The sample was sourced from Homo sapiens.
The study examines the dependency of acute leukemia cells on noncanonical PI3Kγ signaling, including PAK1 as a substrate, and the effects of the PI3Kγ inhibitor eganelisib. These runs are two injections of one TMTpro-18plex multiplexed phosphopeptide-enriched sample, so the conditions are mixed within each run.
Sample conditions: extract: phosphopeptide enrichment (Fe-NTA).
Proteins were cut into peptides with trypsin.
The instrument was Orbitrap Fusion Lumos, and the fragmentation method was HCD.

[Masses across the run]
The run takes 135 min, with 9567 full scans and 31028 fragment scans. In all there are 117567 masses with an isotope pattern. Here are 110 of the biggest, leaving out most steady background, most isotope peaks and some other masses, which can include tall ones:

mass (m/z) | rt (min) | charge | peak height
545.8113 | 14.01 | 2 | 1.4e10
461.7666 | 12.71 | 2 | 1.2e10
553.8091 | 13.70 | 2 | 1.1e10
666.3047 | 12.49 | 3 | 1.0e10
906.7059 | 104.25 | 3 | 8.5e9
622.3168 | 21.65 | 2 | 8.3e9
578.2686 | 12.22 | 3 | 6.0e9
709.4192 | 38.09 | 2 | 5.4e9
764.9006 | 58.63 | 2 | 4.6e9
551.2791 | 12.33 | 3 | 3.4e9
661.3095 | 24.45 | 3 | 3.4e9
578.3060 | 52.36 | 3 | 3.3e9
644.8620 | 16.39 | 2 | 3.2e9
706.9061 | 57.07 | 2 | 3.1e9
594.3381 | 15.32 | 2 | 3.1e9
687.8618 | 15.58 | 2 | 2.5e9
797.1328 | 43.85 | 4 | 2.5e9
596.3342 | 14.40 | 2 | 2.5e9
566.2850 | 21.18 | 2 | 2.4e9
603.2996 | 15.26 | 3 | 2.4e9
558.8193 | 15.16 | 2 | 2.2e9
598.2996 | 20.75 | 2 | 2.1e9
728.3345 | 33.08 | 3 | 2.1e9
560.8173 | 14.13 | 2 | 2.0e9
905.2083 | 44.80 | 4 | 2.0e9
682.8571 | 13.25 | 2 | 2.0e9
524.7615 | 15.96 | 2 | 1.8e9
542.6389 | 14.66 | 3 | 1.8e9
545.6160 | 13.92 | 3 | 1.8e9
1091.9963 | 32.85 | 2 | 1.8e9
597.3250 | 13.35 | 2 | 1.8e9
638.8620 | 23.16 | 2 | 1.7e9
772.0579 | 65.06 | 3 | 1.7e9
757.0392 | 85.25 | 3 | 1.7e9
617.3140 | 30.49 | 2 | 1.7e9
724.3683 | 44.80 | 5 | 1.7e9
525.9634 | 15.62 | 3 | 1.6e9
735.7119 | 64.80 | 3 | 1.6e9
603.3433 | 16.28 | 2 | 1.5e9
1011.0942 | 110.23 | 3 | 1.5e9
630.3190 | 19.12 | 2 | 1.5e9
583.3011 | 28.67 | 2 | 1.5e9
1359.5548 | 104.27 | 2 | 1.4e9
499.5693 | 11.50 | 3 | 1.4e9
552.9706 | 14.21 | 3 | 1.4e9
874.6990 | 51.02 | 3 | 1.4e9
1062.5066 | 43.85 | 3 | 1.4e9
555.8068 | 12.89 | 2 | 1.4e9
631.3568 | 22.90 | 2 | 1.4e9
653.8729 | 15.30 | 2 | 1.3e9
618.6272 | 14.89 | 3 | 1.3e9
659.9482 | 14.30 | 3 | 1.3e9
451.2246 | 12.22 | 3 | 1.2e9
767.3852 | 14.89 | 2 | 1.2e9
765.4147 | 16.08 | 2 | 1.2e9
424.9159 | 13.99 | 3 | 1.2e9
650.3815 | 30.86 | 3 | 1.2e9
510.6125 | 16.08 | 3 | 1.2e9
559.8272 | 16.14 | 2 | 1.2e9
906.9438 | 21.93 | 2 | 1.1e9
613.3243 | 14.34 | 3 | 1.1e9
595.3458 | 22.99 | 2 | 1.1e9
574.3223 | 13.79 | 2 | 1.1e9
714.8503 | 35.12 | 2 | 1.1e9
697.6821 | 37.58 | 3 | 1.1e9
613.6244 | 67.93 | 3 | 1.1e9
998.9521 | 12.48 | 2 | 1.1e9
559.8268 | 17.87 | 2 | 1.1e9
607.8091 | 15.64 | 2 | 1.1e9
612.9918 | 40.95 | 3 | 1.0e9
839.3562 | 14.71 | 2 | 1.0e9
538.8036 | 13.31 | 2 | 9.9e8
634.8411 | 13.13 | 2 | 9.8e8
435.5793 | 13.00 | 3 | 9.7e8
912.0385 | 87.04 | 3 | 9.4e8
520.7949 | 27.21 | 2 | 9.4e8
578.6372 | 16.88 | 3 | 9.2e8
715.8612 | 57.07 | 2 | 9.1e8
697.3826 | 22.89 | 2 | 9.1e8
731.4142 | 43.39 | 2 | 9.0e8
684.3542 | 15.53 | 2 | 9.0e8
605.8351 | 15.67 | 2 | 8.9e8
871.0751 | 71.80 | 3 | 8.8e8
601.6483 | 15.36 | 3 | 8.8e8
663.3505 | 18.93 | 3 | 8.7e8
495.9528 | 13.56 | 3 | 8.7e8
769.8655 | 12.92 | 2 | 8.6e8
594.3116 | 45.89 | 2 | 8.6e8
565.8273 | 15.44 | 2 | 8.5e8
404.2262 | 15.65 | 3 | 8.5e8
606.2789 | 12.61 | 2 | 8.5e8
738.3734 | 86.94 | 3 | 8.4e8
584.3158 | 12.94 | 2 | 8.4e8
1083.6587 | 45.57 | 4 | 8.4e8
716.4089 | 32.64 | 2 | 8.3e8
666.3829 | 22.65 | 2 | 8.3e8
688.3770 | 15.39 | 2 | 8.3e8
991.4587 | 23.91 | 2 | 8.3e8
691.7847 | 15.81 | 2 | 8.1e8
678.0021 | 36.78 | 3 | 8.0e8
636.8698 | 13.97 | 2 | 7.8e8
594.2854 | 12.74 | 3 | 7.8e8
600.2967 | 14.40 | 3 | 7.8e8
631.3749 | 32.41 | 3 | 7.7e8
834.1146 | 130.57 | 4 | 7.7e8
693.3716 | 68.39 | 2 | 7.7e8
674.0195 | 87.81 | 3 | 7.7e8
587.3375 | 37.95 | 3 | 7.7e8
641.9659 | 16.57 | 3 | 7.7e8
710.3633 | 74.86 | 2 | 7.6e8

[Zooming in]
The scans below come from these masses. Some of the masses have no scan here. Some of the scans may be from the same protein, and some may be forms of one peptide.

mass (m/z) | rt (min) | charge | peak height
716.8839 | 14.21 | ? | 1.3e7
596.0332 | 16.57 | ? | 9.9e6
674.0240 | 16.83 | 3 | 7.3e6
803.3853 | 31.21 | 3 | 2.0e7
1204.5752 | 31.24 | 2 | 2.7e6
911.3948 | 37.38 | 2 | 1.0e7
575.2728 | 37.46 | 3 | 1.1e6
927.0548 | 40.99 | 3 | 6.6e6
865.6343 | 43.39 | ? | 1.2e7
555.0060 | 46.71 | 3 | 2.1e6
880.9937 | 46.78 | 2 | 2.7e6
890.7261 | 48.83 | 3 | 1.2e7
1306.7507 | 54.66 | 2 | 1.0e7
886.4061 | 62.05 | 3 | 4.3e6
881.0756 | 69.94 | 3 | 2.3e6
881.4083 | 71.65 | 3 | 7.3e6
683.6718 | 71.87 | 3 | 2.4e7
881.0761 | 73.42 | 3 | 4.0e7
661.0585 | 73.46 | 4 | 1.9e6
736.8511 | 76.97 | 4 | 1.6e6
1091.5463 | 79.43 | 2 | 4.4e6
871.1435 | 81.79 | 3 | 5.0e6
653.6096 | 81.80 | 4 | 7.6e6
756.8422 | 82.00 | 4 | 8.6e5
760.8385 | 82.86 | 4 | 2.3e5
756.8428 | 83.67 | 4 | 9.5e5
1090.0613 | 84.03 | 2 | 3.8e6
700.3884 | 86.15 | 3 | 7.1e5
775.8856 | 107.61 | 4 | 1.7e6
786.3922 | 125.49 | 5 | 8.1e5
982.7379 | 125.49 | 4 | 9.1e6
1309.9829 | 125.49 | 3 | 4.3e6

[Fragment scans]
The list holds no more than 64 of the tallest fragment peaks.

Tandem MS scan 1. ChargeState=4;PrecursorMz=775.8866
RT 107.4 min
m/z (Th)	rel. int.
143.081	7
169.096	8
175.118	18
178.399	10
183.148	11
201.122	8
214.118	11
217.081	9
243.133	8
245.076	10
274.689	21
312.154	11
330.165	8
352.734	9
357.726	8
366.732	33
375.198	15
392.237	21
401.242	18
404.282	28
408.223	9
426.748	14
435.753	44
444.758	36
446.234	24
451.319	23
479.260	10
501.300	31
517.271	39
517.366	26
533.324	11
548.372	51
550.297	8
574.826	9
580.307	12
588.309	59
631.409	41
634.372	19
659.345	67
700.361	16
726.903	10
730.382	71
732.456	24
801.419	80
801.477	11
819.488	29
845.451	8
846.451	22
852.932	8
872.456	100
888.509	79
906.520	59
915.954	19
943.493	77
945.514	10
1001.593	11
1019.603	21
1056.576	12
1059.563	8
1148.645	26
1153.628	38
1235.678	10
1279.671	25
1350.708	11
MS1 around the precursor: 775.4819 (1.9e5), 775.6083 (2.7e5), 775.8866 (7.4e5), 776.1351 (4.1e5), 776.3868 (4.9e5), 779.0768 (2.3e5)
Best hit: (+304.21)-VLNTSSLESATDEAGS(+79.97)PLAAAAAAAAAER via the M+1 peak
Estimated probability: 0.95
Protein: Neurobeachin-like protein 2 (NBEAL2, Q6ZNJ1)
Explained peaks: 143.08 internal AA, 175.12 y1, 201.12 internal SL, 214.12 internal AAA, 217.08 internal ES, 243.13 internal LE, 245.08 internal DE, 312.15 internal SLE-H2O, 330.17 internal SLE, 375.20 y3, 404.28 b1, 446.23 y4, 517.27 y5, 517.37 b2, 588.31 y6, 631.41 b3, 659.35 y7, 730.38 y8, 732.46 b4, 801.42 y9, 801.48 b5-H2O, 819.49 b5, 872.46 y10, 888.51 b6-H2O, 906.52 b6, 943.49 y11, 1001.59 b7-H2O, 1019.60 b7, 1056.58 y12, 1148.65 b8, 1153.63 y13, 1235.68 b9, 1279.67 y15-H3PO4, 1350.71 y16-H3PO4

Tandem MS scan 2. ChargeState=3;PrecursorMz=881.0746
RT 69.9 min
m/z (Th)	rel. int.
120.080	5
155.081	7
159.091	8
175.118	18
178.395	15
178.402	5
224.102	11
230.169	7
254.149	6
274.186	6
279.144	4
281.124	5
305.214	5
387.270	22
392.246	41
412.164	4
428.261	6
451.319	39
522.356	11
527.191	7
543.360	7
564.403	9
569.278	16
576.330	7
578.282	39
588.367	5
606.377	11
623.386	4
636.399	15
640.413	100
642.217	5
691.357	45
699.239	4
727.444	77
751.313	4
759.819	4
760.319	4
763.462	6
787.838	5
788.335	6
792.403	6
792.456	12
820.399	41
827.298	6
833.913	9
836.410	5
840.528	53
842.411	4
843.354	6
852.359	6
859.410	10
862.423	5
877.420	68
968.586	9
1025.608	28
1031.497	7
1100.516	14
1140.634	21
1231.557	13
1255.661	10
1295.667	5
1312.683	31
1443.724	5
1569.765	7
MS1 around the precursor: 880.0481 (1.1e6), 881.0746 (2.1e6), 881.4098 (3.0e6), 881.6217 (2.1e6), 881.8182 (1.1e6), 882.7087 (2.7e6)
Best hit: (+304.21)-SPSDEGPGS(+79.97)MGDDGQLSPGVLVR
Estimated probability: 0.99
Protein: Mitogen-activated protein kinase kinase kinase kinase 1 (MAP4K1, Q92918)
Explained peaks: 155.08 internal GP, 175.12 y1, 254.15 internal PGV, 274.19 y2, 305.21 tag ion, 387.27 y3, 392.25 b1, 543.36 y5, 576.33 b3, 623.39 y6-NH3, 640.41 y6, 691.36 b4, 727.44 y7, 792.40 a5, 820.40 b5, 833.91 y17-H3PO4++, 840.53 y8, 859.41 b6-H2O, 862.42 y18-H3PO4++, 877.42 b6, 968.59 y9, 1025.61 y10, 1031.50 b8, 1100.52 b9-H3PO4, 1140.63 y11, 1231.56 b10-H3PO4, 1255.66 y12, 1295.67 y13-NH3, 1312.68 y13, 1443.72 y14, 1569.77 y16-H3PO4

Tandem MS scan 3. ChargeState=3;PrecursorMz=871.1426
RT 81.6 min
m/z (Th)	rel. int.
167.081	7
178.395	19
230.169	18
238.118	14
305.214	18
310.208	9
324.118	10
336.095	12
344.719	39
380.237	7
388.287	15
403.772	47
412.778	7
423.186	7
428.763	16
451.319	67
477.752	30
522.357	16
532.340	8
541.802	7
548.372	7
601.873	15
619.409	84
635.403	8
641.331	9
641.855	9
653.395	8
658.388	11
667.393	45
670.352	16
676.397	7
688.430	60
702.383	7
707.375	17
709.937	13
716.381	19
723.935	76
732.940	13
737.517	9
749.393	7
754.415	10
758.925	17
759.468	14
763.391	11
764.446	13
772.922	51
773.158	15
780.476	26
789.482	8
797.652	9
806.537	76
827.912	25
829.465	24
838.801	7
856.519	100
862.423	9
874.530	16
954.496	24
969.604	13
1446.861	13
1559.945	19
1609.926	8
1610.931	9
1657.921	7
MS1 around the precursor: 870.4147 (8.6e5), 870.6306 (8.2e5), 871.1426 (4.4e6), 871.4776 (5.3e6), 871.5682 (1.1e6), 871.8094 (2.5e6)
Best hit: (+304.21)-K(+304.21)S(+79.97)PPTTMLLPAS(+79.97)PAK(+304.21)
Estimated probability: 0.98
Protein: HMG domain-containing protein 4 (HMGXB4, Q9UGU5)
Explained peaks: 305.21 tag ion, 310.21 y3++, 336.10 internal PAS(+79.97), 344.72 y4-H3PO4++, 380.24 y5-H3PO4++, 403.77 b2-H3PO4++, 428.76 y6-H3PO4++, 451.32 y1, 477.75 y6++, 522.36 y2, 601.87 b6-H3PO4++, 619.41 y3, 641.33 internal PPTTML, 641.86 b6-H2O++, 667.39 b7-H3PO4++, 688.43 y4-H3PO4, 707.38 b7-H2O++, 716.38 b7++, 723.94 b8-H3PO4++, 737.52 b1, 759.47 y5-H3PO4, 772.92 b8++, 780.48 b9-H3PO4++, 806.54 b2-H3PO4, 829.47 b9++, 856.52 y6-H3PO4, 954.50 y6, 969.60 y7-H3PO4, 1446.86 b8-H3PO4, 1559.95 b9-H3PO4, 1609.93 y13-H3PO4, 1610.93 y13-H3PO4 isotope, 1657.92 b9

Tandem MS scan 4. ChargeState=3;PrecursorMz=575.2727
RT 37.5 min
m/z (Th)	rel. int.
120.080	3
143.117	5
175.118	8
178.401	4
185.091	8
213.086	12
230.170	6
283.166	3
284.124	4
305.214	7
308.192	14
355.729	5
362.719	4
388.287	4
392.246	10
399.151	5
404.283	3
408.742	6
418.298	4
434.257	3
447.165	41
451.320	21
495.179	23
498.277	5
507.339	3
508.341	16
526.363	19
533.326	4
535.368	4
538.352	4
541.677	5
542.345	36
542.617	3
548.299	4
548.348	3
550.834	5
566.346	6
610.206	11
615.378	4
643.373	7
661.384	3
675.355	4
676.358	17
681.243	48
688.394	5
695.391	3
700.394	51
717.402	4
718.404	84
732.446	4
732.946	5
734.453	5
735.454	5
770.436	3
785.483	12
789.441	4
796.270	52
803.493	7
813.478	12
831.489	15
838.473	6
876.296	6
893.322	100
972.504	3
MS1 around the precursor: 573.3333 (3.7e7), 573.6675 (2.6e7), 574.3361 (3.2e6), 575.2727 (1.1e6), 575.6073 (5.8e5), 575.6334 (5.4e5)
Best hit: (+304.21)-SS(-18.01)SLGIPDADC(+57.02)C(+57.02)R
Estimated probability: 0.45
Alternatives: (+304.21)-SSS(-18.01)LGIPDADC(+57.02)C(+57.02)R [0.45]
Protein: Mitogen-activated protein kinase kinase kinase kinase 1 (MAP4K1, Q92918)
Explained peaks under the best match: 175.12 y1, 185.09 internal PD-CO, 213.09 internal PD, 284.12 internal PDA, 305.21 tag ion, 392.25 b1, 399.15 internal PDAD, 447.17 y7++, 495.18 y3, 548.30 b3, 610.21 y4, 643.37 b4-H2O, 661.38 b4, 681.24 y5, 700.39 b5-H2O, 718.40 b5, 796.27 y6, 803.49 a6, 813.48 b6-H2O, 831.49 b6, 876.30 y7-NH3, 893.32 y7

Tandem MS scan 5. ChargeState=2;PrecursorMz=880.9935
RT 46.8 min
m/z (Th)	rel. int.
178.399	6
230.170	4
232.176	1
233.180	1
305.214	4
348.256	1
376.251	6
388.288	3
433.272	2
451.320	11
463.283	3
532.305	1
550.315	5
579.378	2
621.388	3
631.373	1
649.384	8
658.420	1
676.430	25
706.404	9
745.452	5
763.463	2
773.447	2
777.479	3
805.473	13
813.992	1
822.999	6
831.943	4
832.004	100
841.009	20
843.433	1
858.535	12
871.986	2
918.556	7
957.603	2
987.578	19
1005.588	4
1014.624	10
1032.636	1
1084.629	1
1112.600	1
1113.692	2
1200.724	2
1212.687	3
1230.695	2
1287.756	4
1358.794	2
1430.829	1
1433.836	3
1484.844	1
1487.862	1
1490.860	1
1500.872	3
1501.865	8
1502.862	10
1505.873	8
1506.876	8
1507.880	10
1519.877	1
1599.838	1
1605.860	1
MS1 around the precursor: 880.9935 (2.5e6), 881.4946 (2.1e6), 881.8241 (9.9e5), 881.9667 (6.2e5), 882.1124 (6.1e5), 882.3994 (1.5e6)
Best hit: (+304.21)-ASSVGVLS(+79.97)PQK(+304.21)
Estimated probability: 0.99
Protein: HMG domain-containing protein 4 (HMGXB4, Q9UGU5)
Explained peaks: 305.21 tag ion, 348.26 a1, 376.25 b1, 451.32 y1, 463.28 b2, 532.31 b3-H2O, 550.32 b3, 579.38 y2, 621.39 a4, 631.37 b4-H2O, 649.38 b4, 658.42 y3-H2O, 676.43 y3, 706.40 b5, 745.45 y4-H3PO4, 777.48 a6, 805.47 b6, 832.00 precursor-H3PO4++, 843.43 y4, 858.54 y5-H3PO4, 871.99 precursor-H2O++, 918.56 b7, 957.60 y6-H3PO4, 987.58 b8-H3PO4, 1014.62 y7-H3PO4, 1084.63 b9-H3PO4, 1112.60 y7, 1113.69 y8-H3PO4, 1200.72 y9-H3PO4, 1212.69 b10-H3PO4, 1287.76 y10-H3PO4

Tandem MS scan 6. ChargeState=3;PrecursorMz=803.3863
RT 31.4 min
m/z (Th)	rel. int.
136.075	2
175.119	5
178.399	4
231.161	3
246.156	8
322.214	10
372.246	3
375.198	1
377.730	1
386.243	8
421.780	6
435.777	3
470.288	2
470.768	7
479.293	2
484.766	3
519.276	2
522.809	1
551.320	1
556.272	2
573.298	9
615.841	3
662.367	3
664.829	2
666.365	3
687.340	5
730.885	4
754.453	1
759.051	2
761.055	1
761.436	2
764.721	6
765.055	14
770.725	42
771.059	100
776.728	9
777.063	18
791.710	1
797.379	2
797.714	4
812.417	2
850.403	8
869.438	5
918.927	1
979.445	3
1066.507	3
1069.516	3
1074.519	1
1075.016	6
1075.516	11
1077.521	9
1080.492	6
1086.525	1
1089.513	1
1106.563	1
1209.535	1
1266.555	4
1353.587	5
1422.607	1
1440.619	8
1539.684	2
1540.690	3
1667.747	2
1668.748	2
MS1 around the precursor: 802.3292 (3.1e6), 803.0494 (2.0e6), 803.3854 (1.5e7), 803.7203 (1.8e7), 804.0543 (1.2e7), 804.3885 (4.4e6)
Best hit: (+304.21)-RIS(+79.97)QVSSGETEYNPTEAR
Estimated probability: 0.99
Protein: Neurobeachin-like protein 2 (NBEAL2, Q6ZNJ1)
Explained peaks: 136.08 imm. Y, 175.12 y1, 231.16 b1++, 246.16 y2, 322.21 b3-H3PO4++, 375.20 y3, 386.24 b4-H3PO4++, 435.78 b5-H3PO4++, 479.29 b6-H3PO4++, 484.77 b5++, 519.28 b6-H2O++, 522.81 b7-H3PO4++, 551.32 b8-H3PO4++, 556.27 y5-NH3, 573.30 y5, 615.84 b9-H3PO4++, 664.83 b9++, 666.37 b10-H3PO4++, 687.34 y6, 730.89 b11-H3PO4++, 770.73 precursor-H3PO4+++, 771.06 precursor-H3PO4+++ isotope, 797.38 precursor-H2O+++, 797.71 precursor-NH3+++, 812.42 b12-H3PO4++, 850.40 y7, 869.44 b13-H3PO4++, 979.45 y8, 1080.49 y9, 1209.54 y10, 1266.56 y11, 1353.59 y12, 1422.61 y13-H2O, 1440.62 y13, 1539.68 y14, 1540.69 y14 isotope, 1667.75 y15, 1668.75 y15 isotope

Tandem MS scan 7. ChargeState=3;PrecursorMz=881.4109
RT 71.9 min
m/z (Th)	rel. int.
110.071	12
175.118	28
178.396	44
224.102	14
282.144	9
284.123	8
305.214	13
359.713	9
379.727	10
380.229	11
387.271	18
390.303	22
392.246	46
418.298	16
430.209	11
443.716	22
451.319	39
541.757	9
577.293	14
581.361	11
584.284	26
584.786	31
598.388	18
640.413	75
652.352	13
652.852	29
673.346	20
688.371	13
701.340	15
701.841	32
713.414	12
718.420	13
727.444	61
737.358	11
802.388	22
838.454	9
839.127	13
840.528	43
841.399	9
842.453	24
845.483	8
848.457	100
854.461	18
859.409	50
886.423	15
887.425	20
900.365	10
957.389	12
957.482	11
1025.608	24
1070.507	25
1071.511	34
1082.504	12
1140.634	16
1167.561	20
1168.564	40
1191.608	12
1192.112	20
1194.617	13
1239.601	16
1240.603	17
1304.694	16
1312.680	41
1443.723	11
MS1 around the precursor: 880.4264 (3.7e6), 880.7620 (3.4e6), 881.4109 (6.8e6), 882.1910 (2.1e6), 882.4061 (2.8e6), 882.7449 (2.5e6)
Best hit: (+304.21)-SPS(+79.97)DEGPGSMGDDGQLSPGVLVR via the M+1 peak
Estimated probability: 0.98
Protein: Mitogen-activated protein kinase kinase kinase kinase 1 (MAP4K1, Q92918)
Explained peaks: 175.12 y1, 284.12 internal EGP, 305.21 tag ion, 387.27 y3, 392.25 b1, 640.41 y6, 673.35 b4-H3PO4, 727.44 y7, 802.39 b5-H3PO4, 840.53 y8, 859.41 b6-H3PO4, 900.37 b5, 957.39 b6, 1025.61 y10, 1140.63 y11, 1312.68 y13, 1443.72 y14

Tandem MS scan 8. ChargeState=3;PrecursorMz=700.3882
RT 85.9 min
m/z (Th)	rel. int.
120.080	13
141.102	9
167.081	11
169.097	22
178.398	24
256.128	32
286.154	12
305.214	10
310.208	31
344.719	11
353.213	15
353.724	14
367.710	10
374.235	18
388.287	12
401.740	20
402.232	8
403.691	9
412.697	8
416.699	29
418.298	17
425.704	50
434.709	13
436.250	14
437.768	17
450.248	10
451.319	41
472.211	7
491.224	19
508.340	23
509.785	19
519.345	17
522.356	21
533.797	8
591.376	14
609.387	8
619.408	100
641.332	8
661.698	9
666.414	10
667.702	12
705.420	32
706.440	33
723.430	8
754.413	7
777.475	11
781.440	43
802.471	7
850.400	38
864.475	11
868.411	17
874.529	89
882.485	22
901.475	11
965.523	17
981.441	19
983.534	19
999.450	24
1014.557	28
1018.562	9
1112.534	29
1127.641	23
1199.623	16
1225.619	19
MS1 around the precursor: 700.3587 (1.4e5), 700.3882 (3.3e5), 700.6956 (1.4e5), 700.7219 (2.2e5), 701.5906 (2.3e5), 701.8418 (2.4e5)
Relative to scan 3, this peptide measures about 512.26 Da lighter. Shared peaks include that scan's y1, y2, y3 and y3++.
Best hit: (+304.21)-S(+79.97)PPTTMLLPASPAK(+304.21)
Estimated probability: 0.99
Protein: HMG domain-containing protein 4 (HMGXB4, Q9UGU5)
Explained peaks: 141.10 internal PA-CO, 169.10 internal PA, 256.13 internal PAS, 305.21 tag ion, 310.21 y3++, 344.72 y4-H2O++, 353.72 y4++, 437.77 y6++, 451.32 y1, 472.21 b1, 522.36 y2, 619.41 y3, 641.33 internal PPTTML, 706.44 y4, 777.48 y5, 850.40 b5-H2O, 868.41 b5, 874.53 y6, 901.48 b6-H3PO4, 981.44 b6-H2O, 999.45 b6, 1014.56 b7-H3PO4, 1112.53 b7, 1127.64 b8-H3PO4, 1225.62 b8

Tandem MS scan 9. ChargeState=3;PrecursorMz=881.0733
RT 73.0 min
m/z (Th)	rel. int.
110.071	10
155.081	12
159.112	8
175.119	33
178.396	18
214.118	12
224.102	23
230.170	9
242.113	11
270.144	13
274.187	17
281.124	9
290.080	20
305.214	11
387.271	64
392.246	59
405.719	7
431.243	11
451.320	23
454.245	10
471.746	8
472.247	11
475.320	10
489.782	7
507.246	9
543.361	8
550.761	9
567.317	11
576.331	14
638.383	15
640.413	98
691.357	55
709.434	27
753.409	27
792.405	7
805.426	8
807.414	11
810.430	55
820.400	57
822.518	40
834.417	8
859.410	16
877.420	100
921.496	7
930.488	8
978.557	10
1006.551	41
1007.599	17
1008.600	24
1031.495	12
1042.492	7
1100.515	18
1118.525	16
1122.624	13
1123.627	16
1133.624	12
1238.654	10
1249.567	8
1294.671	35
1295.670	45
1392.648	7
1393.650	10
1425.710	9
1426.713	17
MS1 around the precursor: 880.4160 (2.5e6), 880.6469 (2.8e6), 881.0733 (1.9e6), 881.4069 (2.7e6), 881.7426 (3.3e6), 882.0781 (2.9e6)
Same precursor as scan 2, but 3 min later. A modification may sit on another residue here, which would move the fragments between the two sites. Shared peaks include that scan's b5, b6, b8, y1, y2, y3, y5 and y6.
Best hit: (+304.21)-SPSDEGPGSMGDDGQLS(+79.97)PGVLVR
Estimated probability: 0.99
Protein: Mitogen-activated protein kinase kinase kinase kinase 1 (MAP4K1, Q92918)
Explained peaks: 155.08 internal GP, 175.12 y1, 224.10 internal PGS-H2O, 242.11 internal PGS, 274.19 y2, 305.21 tag ion, 387.27 y3, 392.25 b1, 543.36 y5, 576.33 b3, 640.41 y6, 691.36 b4, 709.43 y7-H3PO4, 792.41 a5, 807.41 y7, 820.40 b5, 822.52 y8-H3PO4, 859.41 b6-H2O, 877.42 b6, 1007.60 y10-H3PO4, 1031.50 b8, 1100.52 b9-H2O, 1118.53 b9, 1122.62 y11-H3PO4, 1123.63 y11-H3PO4 isotope, 1249.57 b10, 1294.67 y13-H3PO4, 1295.67 y13-H3PO4 isotope, 1392.65 y13, 1393.65 y13 isotope, 1425.71 y14-H3PO4

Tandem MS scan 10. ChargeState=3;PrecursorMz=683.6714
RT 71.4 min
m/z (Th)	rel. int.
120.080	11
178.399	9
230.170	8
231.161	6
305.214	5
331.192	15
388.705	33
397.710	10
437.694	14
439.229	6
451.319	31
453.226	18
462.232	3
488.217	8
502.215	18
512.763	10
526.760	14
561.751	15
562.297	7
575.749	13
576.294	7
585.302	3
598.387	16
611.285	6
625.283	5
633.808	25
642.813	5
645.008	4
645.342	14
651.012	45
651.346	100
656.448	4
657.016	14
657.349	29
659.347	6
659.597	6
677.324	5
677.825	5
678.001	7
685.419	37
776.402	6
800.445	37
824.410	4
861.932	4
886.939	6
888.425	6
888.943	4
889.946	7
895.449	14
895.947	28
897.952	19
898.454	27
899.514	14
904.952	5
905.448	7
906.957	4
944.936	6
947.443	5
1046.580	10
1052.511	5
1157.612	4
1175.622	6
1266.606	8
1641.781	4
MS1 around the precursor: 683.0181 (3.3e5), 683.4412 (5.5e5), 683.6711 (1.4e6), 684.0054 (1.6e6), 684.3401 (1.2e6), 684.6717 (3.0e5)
Best hit: (+304.21)-RMS(+79.97)DEFVDSFK(+304.21)
Estimated probability: 0.99
Protein: Bcl2-associated agonist of cell death (BAD, Q92934)
Explained peaks: 120.08 imm. F, 231.16 b1++, 305.21 tag ion, 331.19 b3-H3PO4++, 388.71 b4-H3PO4++, 437.69 b4++, 451.32 y1, 453.23 b5-H3PO4++, 502.22 b5++, 526.76 b6-H3PO4++, 575.75 b6++, 576.29 b7-H3PO4++, 598.39 y2, 625.28 b7++, 633.81 b8-H3PO4++, 651.01 precursor-H3PO4+++, 651.35 precursor-H3PO4+++ isotope, 677.32 b9-H3PO4++, 677.83 b9-H3PO4++ isotope, 678.00 precursor-NH3+++, 685.42 y3, 776.40 b4-H3PO4, 800.45 y4, 899.51 y5, 905.45 b5-H3PO4, 1046.58 y6, 1052.51 b6-H3PO4, 1157.61 y7-H2O, 1175.62 y7, 1266.61 b8-H3PO4

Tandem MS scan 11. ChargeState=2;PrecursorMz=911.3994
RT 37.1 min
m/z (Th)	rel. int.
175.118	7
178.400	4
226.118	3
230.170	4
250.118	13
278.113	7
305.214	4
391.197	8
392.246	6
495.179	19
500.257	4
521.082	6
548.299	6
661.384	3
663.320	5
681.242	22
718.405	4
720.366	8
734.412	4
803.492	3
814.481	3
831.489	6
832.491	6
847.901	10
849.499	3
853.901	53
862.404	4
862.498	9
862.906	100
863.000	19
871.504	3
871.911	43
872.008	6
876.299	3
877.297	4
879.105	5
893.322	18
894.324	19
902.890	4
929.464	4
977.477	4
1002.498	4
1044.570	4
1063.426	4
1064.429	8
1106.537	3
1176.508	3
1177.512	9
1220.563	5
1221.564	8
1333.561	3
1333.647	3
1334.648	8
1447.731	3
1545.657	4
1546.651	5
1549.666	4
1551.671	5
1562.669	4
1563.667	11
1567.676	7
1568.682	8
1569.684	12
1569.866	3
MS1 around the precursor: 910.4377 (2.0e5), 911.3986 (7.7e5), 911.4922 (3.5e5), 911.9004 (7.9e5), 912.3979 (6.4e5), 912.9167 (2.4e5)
Best hit: (+304.21)-SSS(+79.97)LGIPDADC(+57.02)C(+57.02)R
Estimated probability: 0.60
Alternatives: (+304.21)-SS(+79.97)SLGIPDADC(+57.02)C(+57.02)R [0.35]
Protein: Mitogen-activated protein kinase kinase kinase kinase 1 (MAP4K1, Q92918)
Explained peaks under the best match: 175.12 y1, 305.21 tag ion, 392.25 b1, 495.18 y3, 548.30 b3-H3PO4, 661.38 b4-H3PO4, 681.24 y5, 718.41 b5-H3PO4, 831.49 b6-H3PO4, 862.40 precursor-H3PO4++, 876.30 y7-NH3, 893.32 y7, 894.32 y7 isotope, 929.46 b6, 1063.43 y9, 1176.51 y10

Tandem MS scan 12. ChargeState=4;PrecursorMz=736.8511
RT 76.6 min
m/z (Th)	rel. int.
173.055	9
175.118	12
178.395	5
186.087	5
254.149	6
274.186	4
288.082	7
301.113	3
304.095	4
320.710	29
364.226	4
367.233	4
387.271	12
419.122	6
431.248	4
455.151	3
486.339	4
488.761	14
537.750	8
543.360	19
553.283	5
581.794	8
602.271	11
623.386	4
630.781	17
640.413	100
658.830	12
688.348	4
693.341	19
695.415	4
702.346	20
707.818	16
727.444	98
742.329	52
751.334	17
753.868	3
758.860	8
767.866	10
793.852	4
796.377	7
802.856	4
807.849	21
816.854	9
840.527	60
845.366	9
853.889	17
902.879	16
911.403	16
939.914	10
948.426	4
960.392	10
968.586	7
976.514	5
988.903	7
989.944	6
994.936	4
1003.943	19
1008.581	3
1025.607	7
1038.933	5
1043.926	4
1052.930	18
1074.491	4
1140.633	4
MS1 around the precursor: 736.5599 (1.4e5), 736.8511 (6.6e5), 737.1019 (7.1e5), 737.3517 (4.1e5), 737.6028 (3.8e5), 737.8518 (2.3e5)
Compared with scan 2, the neutral mass is about 303.17 Da heavier. Shared peaks include that scan's y3, y5, y6, y7, y8, y9, y10 and y11. Shifted by that mass: that scan's b1 to 695.42 (b3 here).
Best hit: (+304.21)-FRSPS(+79.97)DEGPGSMGDDGQLSPGVLVR
Estimated probability: 0.70
Alternatives: (+304.21)-FRS(+79.97)PSDEGPGSMGDDGQLSPGVLVR [0.30]
Protein: Mitogen-activated protein kinase kinase kinase kinase 1 (MAP4K1, Q92918)
Explained peaks under the best match: 173.06 internal GD, 175.12 y1, 186.09 internal GQ, 254.15 internal PGV, 274.19 y2, 288.08 internal GDD, 301.11 internal DGQ, 304.10 internal MGD, 320.71 y6++, 364.23 y7++, 367.23 internal PGVL, 387.27 y3, 419.12 internal MGDD, 431.25 b5-H3PO4++, 486.34 y4, 488.76 b6-H3PO4++, 537.75 b6++, 543.36 y5, 553.28 b7-H3PO4++, 581.79 b8-H3PO4++, 602.27 b7++, 623.39 y6-NH3, 630.78 b8++, 640.41 y6, 658.83 b10-H3PO4++, 695.42 b3, 702.35 b11-H3PO4++, 707.82 b10++, 727.44 y7, 742.33 b11-H2O++, 751.33 b11++, 767.87 b12-H3PO4++, 796.38 b13-H3PO4++, 807.85 b12-H2O++, 816.85 b12++, 840.53 y8, 845.37 b13++, 853.89 b14-H3PO4++, 902.88 b14++, 911.40 b15-H3PO4++, 939.91 b16-H3PO4++, 960.39 b15++, 968.59 y9, 976.51 b6-H3PO4, 988.90 b16++, 1003.94 b17-H3PO4++, 1008.58 y10-NH3, 1025.61 y10, 1043.93 b17-H2O++, 1052.93 b17++, 1074.49 b6, 1140.63 y11

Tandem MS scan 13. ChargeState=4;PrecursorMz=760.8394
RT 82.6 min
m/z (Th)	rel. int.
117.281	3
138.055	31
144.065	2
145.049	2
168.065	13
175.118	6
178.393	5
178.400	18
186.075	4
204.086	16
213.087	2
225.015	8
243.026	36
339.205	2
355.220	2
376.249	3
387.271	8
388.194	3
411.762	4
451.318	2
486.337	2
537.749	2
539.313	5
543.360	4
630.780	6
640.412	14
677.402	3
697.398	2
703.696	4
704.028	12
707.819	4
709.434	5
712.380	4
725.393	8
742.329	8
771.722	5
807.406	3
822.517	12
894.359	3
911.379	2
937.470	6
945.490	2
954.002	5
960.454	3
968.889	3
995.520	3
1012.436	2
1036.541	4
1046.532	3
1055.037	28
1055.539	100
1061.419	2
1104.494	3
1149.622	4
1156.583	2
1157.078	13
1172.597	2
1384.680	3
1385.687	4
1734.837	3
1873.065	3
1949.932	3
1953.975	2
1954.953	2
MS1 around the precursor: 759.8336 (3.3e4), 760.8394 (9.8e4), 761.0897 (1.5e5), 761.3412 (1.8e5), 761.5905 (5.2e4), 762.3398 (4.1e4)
Relative to scan 2, this peptide measures about 399.13 Da heavier. Shared peaks include that scan's y1, y3, y5 and y6.
Best hit: (+304.21)-FRS(+79.97)PSDEGPGSM(+15.99)GDDGQLS(+79.97)PGVLVR
Estimated probability: 0.90
Protein: Mitogen-activated protein kinase kinase kinase kinase 1 (MAP4K1, Q92918)
Explained peaks: 175.12 y1, 339.21 b3-H3PO4++, 355.22 y7-H3PO4++, 387.27 y3, 388.19 b3++, 411.76 y8-H3PO4++, 486.34 y4, 537.75 b6++, 543.36 y5, 630.78 b8++, 640.41 y6, 677.40 b3-H3PO4, 707.82 b10++, 709.43 y7-H3PO4, 742.33 b11-H2O++, 807.41 y7, 822.52 y8-H3PO4

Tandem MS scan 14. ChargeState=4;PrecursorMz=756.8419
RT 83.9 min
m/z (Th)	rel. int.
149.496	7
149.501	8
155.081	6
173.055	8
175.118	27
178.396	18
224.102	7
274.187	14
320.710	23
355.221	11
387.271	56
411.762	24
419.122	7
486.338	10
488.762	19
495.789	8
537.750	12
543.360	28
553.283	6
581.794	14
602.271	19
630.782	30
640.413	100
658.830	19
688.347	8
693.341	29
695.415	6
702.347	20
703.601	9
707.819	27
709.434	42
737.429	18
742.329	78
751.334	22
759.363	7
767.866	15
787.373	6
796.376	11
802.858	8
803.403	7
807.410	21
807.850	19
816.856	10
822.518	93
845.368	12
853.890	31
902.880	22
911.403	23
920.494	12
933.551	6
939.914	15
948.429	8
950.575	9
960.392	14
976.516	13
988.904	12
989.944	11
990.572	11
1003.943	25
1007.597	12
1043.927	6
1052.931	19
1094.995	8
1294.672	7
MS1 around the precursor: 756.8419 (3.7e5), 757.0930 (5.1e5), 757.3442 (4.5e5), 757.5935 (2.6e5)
Against scan 13, the neutral mass is about 15.99 Da lighter. Shared peaks include scan 13's b8++, b10++, y1, y3, y4, y5, y6 and y7.
Best hit: (+304.21)-FRSPS(+79.97)DEGPGSMGDDGQLS(+79.97)PGVLVR
Estimated probability: 0.80
Alternatives: (+304.21)-FRS(+79.97)PSDEGPGSMGDDGQLS(+79.97)PGVLVR [0.20]
Protein: Mitogen-activated protein kinase kinase kinase kinase 1 (MAP4K1, Q92918)
Explained peaks under the best match: 155.08 internal GP, 173.06 internal GD, 175.12 y1, 274.19 y2, 320.71 y6++, 355.22 y7-H3PO4++, 387.27 y3, 411.76 y8-H3PO4++, 419.12 internal MGDD, 486.34 y4, 488.76 b6-H3PO4++, 537.75 b6++, 543.36 y5, 581.79 b8-H3PO4++, 602.27 b7++, 630.78 b8++, 640.41 y6, 658.83 b10-H3PO4++, 695.42 b3, 702.35 b11-H3PO4++, 707.82 b10++, 709.43 y7-H3PO4, 742.33 b11-H2O++, 751.33 b11++, 767.87 b12-H3PO4++, 796.38 b13-H3PO4++, 807.41 y7, 807.85 b12-H2O++, 816.86 b12++, 822.52 y8-H3PO4, 845.37 b13++, 853.89 b14-H3PO4++, 902.88 b14++, 911.40 y18++, 920.49 y8, 939.91 b16-H3PO4++, 950.58 y9-H3PO4, 960.39 b15++, 976.52 b6-H3PO4, 988.90 b16++, 1003.94 b17-H3PO4++, 1007.60 y10-H3PO4, 1043.93 b17-H2O++, 1052.93 b17++, 1294.67 y13-H3PO4

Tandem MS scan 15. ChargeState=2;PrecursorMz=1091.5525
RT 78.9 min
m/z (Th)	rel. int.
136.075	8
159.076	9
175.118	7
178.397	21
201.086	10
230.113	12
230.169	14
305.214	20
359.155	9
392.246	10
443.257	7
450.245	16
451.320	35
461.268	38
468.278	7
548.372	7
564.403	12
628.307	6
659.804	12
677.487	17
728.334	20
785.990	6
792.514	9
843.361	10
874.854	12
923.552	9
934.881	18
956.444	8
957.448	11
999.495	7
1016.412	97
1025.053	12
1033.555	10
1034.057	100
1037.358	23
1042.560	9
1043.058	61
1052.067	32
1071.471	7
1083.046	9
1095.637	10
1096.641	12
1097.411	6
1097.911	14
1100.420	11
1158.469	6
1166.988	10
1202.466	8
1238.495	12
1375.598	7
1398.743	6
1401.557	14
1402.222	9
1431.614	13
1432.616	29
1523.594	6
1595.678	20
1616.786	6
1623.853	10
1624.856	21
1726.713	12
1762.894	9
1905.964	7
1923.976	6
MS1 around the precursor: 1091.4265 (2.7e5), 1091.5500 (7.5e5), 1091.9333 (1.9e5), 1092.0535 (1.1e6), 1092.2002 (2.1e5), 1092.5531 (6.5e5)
Best hit: (+304.21)-SS(+79.97)PQSTDTAMDLLK(+304.21)
Estimated probability: 0.98
Protein: HMG domain-containing protein 4 (HMGXB4, Q9UGU5)
Explained peaks: 305.21 tag ion, 392.25 b1, 451.32 y1, 461.27 b2-H3PO4, 564.40 y2, 628.31 a3, 677.49 y3, 792.51 y4, 923.55 y5, 1042.56 precursor-H3PO4++, 1083.05 precursor-NH3++, 1095.64 y7, 1096.64 y7 isotope, 1398.74 y10, 1623.85 y12

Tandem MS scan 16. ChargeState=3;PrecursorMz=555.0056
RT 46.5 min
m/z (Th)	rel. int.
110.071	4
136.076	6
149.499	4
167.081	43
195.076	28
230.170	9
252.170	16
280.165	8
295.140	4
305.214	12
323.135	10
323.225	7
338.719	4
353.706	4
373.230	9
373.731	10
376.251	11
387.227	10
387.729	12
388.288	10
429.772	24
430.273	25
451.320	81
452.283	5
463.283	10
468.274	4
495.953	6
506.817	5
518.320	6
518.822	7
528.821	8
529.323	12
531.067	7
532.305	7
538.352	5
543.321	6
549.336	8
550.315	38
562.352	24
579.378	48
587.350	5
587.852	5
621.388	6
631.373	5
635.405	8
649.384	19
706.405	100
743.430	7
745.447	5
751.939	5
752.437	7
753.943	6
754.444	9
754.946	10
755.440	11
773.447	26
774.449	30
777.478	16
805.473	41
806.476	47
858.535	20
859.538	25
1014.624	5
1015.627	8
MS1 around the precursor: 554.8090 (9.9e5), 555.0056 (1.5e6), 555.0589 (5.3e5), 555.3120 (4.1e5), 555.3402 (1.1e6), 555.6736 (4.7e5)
Against scan 5, this peptide measures about 97.98 Da lighter. The peaks in common include scan 5's b1, b2, b3, b4, b5, b6, y1 and y2. Moved by the same mass: that scan's y4 to 745.45, y7 to 1014.62.
Best hit: (+304.21)-ASSVGVLS(-18.01)PQK(+304.21)
Estimated probability: 0.90
Protein: HMG domain-containing protein 4 (HMGXB4, Q9UGU5)
Explained peaks: 167.08 internal S(-18.01)P, 280.17 internal LS(-18.01)P, 295.14 internal S(-18.01)PQ, 305.21 tag ion, 338.72 y3++, 373.23 y4++, 376.25 b1, 429.77 y5++, 430.27 y5++ isotope, 451.32 y1, 463.28 b2, 532.31 b3-H2O, 550.32 b3, 562.35 y2-NH3, 579.38 y2, 621.39 a4, 631.37 b4-H2O, 649.38 b4, 706.41 b5, 745.45 y4, 777.48 a6, 805.47 b6, 858.54 y5, 1014.62 y7

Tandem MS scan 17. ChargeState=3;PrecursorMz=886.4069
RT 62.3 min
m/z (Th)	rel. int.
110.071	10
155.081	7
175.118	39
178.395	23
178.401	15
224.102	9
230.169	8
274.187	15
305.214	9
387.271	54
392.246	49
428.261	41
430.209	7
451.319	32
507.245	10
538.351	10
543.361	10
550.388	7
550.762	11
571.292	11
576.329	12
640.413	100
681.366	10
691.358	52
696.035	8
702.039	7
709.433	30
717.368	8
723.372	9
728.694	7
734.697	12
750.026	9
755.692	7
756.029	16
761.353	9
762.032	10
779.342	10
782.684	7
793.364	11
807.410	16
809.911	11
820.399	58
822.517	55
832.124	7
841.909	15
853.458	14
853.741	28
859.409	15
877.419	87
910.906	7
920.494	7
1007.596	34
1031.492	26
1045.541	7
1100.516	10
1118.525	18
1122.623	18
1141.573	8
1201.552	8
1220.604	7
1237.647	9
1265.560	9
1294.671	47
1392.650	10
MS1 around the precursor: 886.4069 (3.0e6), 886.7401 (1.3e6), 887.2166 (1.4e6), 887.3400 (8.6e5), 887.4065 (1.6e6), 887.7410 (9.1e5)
Compared with scan 2, this peptide measures about 16.00 Da heavier. Shared peaks include that scan's b5, b6, b8, y1, y2, y3, y5 and y6.
Best hit: (+304.21)-SPSDEGPGSM(+15.99)GDDGQLS(+79.97)PGVLVR
Estimated probability: 0.99
Protein: Mitogen-activated protein kinase kinase kinase kinase 1 (MAP4K1, Q92918)
Explained peaks: 155.08 internal GP, 175.12 y1, 274.19 y2, 305.21 tag ion, 387.27 y3, 392.25 b1, 543.36 y5, 576.33 b3, 640.41 y6, 691.36 b4, 709.43 y7-H3PO4, 807.41 y7, 820.40 b5, 822.52 y8-H3PO4, 841.91 y17-H3PO4++, 853.74 precursor-H3PO4+++, 859.41 b6-H2O, 877.42 b6, 920.49 y8, 1007.60 y10-H3PO4, 1031.49 b8, 1100.52 b9-H2O, 1118.53 b9, 1122.62 y11-H3PO4, 1220.60 y11, 1237.65 y12-H3PO4, 1265.56 b10, 1294.67 y13-H3PO4, 1392.65 y13

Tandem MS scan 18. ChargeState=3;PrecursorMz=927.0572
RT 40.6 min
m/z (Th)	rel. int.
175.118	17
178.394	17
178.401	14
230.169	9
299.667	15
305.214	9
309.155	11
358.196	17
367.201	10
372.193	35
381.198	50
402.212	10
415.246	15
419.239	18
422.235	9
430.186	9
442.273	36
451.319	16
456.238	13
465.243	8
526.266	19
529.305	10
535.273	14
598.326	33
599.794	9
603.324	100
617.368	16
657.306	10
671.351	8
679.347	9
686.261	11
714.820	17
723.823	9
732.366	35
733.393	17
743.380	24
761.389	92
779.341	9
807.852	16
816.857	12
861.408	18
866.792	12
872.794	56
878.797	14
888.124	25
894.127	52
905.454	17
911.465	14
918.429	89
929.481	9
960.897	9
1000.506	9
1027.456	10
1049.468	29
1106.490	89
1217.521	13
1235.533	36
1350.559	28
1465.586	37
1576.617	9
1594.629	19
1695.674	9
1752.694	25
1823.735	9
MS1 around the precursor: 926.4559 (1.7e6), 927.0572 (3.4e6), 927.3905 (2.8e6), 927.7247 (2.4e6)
Best hit: (+304.21)-HSS(+79.97)YPAGTEDDEGMGEEPSPFR
Estimated probability: 0.98
Protein: Bcl2-associated agonist of cell death (BAD, Q92934)
Explained peaks: 175.12 y1, 299.67 b3-H3PO4++, 305.21 tag ion, 381.20 b4-H3PO4++, 402.21 y3-NH3, 419.24 y3, 430.19 b4++, 442.27 b1, 465.24 b6-H3PO4++, 529.31 b2, 598.33 b3-H3PO4, 603.32 y5, 723.82 b11-H3PO4++, 732.37 y6, 761.39 b4-H3PO4, 816.86 b13-H3PO4++, 861.41 y7, 918.43 y8, 929.48 b6-H3PO4, 960.90 y18++, 1027.46 b6, 1049.47 y9, 1106.49 y10, 1217.52 y11-H2O, 1235.53 y11, 1350.56 y12, 1465.59 y13, 1576.62 y14-H2O, 1594.63 y14, 1695.67 y15, 1752.69 y16, 1823.74 y17

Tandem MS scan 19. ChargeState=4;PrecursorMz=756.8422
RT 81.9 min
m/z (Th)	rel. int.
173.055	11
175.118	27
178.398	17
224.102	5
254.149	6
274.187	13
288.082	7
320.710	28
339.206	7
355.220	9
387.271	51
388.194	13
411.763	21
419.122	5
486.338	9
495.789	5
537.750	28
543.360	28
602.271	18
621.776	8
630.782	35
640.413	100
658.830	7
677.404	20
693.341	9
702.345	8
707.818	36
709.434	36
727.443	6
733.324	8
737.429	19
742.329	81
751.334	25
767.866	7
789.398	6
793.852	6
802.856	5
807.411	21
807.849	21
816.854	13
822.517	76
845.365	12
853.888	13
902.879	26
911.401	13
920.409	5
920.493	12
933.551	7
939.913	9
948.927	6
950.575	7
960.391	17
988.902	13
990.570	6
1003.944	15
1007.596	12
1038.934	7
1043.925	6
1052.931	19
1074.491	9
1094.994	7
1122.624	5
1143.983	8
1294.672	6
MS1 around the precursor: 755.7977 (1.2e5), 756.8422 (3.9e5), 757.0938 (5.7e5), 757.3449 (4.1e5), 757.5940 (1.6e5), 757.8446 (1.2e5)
Compared with scan 13, this peptide measures about 15.99 Da lighter. Shared peaks include that scan's b8++, b10++, y1, y3, y4, y5, y6 and y7.
Best hit: (+304.21)-FRS(+79.97)PSDEGPGSMGDDGQLS(+79.97)PGVLVR
Estimated probability: 0.99
Protein: Mitogen-activated protein kinase kinase kinase kinase 1 (MAP4K1, Q92918)
Explained peaks: 173.06 internal GD, 175.12 y1, 254.15 internal PGV, 274.19 y2, 288.08 internal GDD, 320.71 y6++, 339.21 b3-H3PO4++, 355.22 y7-H3PO4++, 387.27 y3, 388.19 b3++, 411.76 y8-H3PO4++, 419.12 internal MGDD, 486.34 y4, 537.75 b6++, 543.36 y5, 602.27 b7++, 621.78 b8-H2O++, 630.78 b8++, 640.41 y6, 658.83 b10-H3PO4++, 677.40 b3-H3PO4, 702.35 b11-H3PO4++, 707.82 b10++, 709.43 y7-H3PO4, 742.33 b11-H2O++, 751.33 b11++, 767.87 b12-H3PO4++, 789.40 y7-H2O, 807.41 y7, 807.85 b12-H2O++, 816.85 b12++, 822.52 y8-H3PO4, 845.37 b13++, 853.89 b14-H3PO4++, 902.88 b14++, 920.49 y8, 939.91 b16-H3PO4++, 950.58 y9-H3PO4, 960.39 b15++, 988.90 b16++, 1003.94 b17-H3PO4++, 1007.60 y10-H3PO4, 1043.93 b17-H2O++, 1052.93 b17++, 1074.49 b6, 1122.62 y11-H3PO4, 1143.98 b19-H3PO4++, 1294.67 y13-H3PO4

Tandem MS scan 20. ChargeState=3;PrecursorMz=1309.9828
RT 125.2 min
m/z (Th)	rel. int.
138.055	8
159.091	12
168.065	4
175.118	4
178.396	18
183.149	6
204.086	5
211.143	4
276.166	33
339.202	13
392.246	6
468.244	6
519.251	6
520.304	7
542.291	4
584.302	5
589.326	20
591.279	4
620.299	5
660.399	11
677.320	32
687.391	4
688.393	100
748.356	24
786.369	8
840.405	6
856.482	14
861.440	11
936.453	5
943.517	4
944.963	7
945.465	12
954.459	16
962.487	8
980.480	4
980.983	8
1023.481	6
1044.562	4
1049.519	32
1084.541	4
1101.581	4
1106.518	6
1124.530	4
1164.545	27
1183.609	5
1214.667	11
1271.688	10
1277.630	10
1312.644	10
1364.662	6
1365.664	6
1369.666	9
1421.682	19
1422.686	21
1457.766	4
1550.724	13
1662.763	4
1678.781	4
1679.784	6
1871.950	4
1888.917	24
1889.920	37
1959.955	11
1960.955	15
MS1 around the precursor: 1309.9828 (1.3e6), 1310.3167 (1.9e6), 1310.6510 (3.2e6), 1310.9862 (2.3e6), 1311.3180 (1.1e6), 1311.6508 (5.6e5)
Best hit: (+304.21)-SQS(+79.97)VPASTGLGWGSGLVAPLQEGSIDSTLAGTQDTR
Estimated probability: 0.99
Protein: Neurobeachin-like protein 2 (NBEAL2, Q6ZNJ1)
Explained peaks: 159.09 imm. W, 175.12 y1, 183.15 internal PL-CO, 211.14 internal PL, 276.17 y2, 339.20 internal PLQ, 392.25 b1, 468.24 internal PLQE, 519.25 y4, 520.30 b2, 589.33 b3-H3PO4, 620.30 y5, 677.32 y6, 688.39 b4-H3PO4, 748.36 y7, 786.37 b4, 856.48 b6-H3PO4, 861.44 y8, 936.45 b6-H2O, 943.52 b7-H3PO4, 944.96 y18++, 945.47 y9-NH3, 954.46 b6, 962.49 y9, 980.48 y19++, 980.98 y19++ isotope, 1023.48 b7-H2O, 1044.56 b8-H3PO4, 1049.52 y10, 1101.58 b9-H3PO4, 1124.53 b8-H2O, 1164.55 y11, 1214.67 b10-H3PO4, 1271.69 b11-H3PO4, 1277.63 y12, 1312.64 b10, 1364.66 y13, 1365.66 y13 isotope, 1369.67 b11, 1421.68 y14, 1422.69 y14 isotope, 1457.77 b12-H3PO4, 1550.72 y15, 1678.78 y16, 1679.78 y16 isotope, 1888.92 y18, 1889.92 y18 isotope, 1959.96 y19, 1960.96 y19 isotope

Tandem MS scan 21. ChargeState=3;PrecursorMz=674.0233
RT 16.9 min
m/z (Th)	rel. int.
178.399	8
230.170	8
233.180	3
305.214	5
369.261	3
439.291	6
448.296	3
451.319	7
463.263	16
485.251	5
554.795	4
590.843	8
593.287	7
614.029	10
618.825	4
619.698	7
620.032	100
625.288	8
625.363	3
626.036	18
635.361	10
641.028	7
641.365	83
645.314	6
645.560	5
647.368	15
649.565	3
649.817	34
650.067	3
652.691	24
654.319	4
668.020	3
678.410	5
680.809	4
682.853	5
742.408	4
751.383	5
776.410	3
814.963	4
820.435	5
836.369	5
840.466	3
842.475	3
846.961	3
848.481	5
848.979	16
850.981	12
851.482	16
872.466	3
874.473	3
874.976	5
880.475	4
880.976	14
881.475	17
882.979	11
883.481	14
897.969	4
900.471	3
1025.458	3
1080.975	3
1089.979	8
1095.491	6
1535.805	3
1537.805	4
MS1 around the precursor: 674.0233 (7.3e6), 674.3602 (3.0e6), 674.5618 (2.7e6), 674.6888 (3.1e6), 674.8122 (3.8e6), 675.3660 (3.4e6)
Best hit: (+304.21)-K(+304.21)AS(+79.97)SSEGSM(+15.99)K(+304.21)
Estimated probability: 0.50
Alternatives: (+304.21)-K(+304.21)ASS(+79.97)SEGSM(+15.99)K(+304.21) [0.20]; (+304.21)-K(+304.21)ASSS(+79.97)EGSM(+15.99)K(+304.21) [0.20]
Protein: HMG domain-containing protein 4 (HMGXB4, Q9UGU5)
Explained peaks under the best match: 305.21 tag ion, 369.26 b1++, 439.29 b3-H3PO4++, 451.32 y1, 590.84 b6-H3PO4++, 593.29 y9-H3PO4++, 641.37 precursor-H3PO4+++, 652.69 precursor-CH4SO+++, 668.02 precursor-H2O+++, 678.41 y4-CH4SO, 742.41 y4

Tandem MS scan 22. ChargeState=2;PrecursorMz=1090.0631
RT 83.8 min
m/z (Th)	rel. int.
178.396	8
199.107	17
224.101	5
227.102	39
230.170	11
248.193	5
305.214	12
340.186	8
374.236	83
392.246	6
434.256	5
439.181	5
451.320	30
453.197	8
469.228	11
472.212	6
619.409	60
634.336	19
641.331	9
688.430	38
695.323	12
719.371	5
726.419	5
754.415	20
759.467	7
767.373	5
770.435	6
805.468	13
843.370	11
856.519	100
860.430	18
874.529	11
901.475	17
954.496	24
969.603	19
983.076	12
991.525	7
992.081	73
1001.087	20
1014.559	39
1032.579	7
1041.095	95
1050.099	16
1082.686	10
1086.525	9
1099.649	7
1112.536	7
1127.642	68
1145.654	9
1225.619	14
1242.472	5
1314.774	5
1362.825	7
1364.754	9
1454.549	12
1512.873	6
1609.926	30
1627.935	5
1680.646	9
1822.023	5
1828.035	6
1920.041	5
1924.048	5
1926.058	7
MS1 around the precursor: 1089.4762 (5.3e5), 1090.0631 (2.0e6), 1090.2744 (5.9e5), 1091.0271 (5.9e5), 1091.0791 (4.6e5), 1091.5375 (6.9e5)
Compared with scan 8, this peptide measures about 79.97 Da heavier. Shared peaks include scan 8's b1, b7, b8, y1 and y3. Shifted by that mass: scan 8's y6 to 954.50.
Best hit: (+304.21)-S(+79.97)PPTTMLLPAS(+79.97)PAK(+304.21)
Estimated probability: 0.99
Protein: HMG domain-containing protein 4 (HMGXB4, Q9UGU5)
Explained peaks: 199.11 internal PT, 305.21 tag ion, 451.32 y1, 472.21 b1, 619.41 y3, 641.33 internal PPTTML, 688.43 y4-H3PO4, 759.47 y5-H3PO4, 767.37 b4, 770.44 b5-H3PO4, 805.47 y13-H3PO4++, 856.52 y6-H3PO4, 901.48 b6-H3PO4, 954.50 y6, 969.60 y7-H3PO4, 1014.56 b7-H3PO4, 1082.69 y8-H3PO4, 1112.54 b7, 1127.64 b8-H3PO4, 1225.62 b8, 1314.77 y10-H3PO4, 1512.87 y12-H3PO4, 1609.93 y13-H3PO4

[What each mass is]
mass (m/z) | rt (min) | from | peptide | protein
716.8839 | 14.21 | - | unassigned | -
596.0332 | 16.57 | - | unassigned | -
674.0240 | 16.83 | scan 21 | (+304.21)-K(+304.21)AS(+79.97)SSEGSM(+15.99)K(+304.21) (site uncertain) | HMGXB4
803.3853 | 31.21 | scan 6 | (+304.21)-RIS(+79.97)QVSSGETEYNPTEAR | NBEAL2
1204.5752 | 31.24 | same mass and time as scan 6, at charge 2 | (+304.21)-RIS(+79.97)QVSSGETEYNPTEAR | NBEAL2
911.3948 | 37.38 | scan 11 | (+304.21)-SSS(+79.97)LGIPDADC(+57.02)C(+57.02)R (site uncertain) | MAP4K1
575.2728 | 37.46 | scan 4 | (+304.21)-SS(-18.01)SLGIPDADC(+57.02)C(+57.02)R (site uncertain) | MAP4K1
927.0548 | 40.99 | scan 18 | (+304.21)-HSS(+79.97)YPAGTEDDEGMGEEPSPFR | BAD
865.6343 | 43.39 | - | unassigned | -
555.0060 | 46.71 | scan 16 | (+304.21)-ASSVGVLS(-18.01)PQK(+304.21) | HMGXB4
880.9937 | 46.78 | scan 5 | (+304.21)-ASSVGVLS(+79.97)PQK(+304.21) | HMGXB4
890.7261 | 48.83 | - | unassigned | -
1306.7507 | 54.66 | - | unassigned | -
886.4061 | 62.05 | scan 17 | (+304.21)-SPSDEGPGSM(+15.99)GDDGQLS(+79.97)PGVLVR | MAP4K1
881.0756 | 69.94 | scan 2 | (+304.21)-SPSDEGPGS(+79.97)MGDDGQLSPGVLVR | MAP4K1
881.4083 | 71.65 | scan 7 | (+304.21)-SPS(+79.97)DEGPGSMGDDGQLSPGVLVR via the M+1 peak | MAP4K1
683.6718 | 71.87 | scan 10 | (+304.21)-RMS(+79.97)DEFVDSFK(+304.21) | BAD
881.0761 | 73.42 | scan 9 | (+304.21)-SPSDEGPGSMGDDGQLS(+79.97)PGVLVR | MAP4K1
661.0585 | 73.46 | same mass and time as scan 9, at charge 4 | (+304.21)-SPSDEGPGSMGDDGQLS(+79.97)PGVLVR | MAP4K1
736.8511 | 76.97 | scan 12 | (+304.21)-FRSPS(+79.97)DEGPGSMGDDGQLSPGVLVR (site uncertain) | MAP4K1
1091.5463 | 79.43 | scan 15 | (+304.21)-SS(+79.97)PQSTDTAMDLLK(+304.21) | HMGXB4
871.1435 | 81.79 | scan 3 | (+304.21)-K(+304.21)S(+79.97)PPTTMLLPAS(+79.97)PAK(+304.21) | HMGXB4
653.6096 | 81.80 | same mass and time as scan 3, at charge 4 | (+304.21)-K(+304.21)S(+79.97)PPTTMLLPAS(+79.97)PAK(+304.21) | HMGXB4
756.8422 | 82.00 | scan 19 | (+304.21)-FRS(+79.97)PSDEGPGSMGDDGQLS(+79.97)PGVLVR | MAP4K1
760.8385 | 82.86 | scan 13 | (+304.21)-FRS(+79.97)PSDEGPGSM(+15.99)GDDGQLS(+79.97)PGVLVR | MAP4K1
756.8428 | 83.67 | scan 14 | (+304.21)-FRSPS(+79.97)DEGPGSMGDDGQLS(+79.97)PGVLVR (site uncertain) | MAP4K1
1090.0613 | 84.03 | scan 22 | (+304.21)-S(+79.97)PPTTMLLPAS(+79.97)PAK(+304.21) | HMGXB4
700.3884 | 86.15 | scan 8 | (+304.21)-S(+79.97)PPTTMLLPASPAK(+304.21) | HMGXB4
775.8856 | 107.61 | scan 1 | (+304.21)-VLNTSSLESATDEAGS(+79.97)PLAAAAAAAAAER via the M+1 peak | NBEAL2
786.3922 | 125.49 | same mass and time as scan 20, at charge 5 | (+304.21)-SQS(+79.97)VPASTGLGWGSGLVAPLQEGSIDSTLAGTQDTR | NBEAL2
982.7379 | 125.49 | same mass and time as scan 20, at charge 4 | (+304.21)-SQS(+79.97)VPASTGLGWGSGLVAPLQEGSIDSTLAGTQDTR | NBEAL2
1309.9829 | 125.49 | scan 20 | (+304.21)-SQS(+79.97)VPASTGLGWGSGLVAPLQEGSIDSTLAGTQDTR | NBEAL2

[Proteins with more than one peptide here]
- Scans 1, 6 and 20: 3 peptides of Neurobeachin-like protein 2 (NBEAL2, Q6ZNJ1). These scans cover residues 757-792, 1632-1660 and 2737-2754 of its 2754 residues.
- Scans 2, 4, 7, 9, 11, 12, 13, 14, 17 and 19: 3 peptides of Mitogen-activated protein kinase kinase kinase kinase 1 (MAP4K1, Q92918). These scans cover residues 324-336 and 403-427 of its 833 residues.
- Scans 3, 5, 8, 15, 16, 21 and 22: 5 peptides of HMG domain-containing protein 4 (HMGXB4, Q9UGU5). These scans cover residues 101-114, 478-487 and 490-515 of its 601 residues.
- Scans 10 and 18: 2 peptides of Bcl2-associated agonist of cell death (BAD, Q92934). These scans cover residues 73-94 and 116-126 of its 168 residues.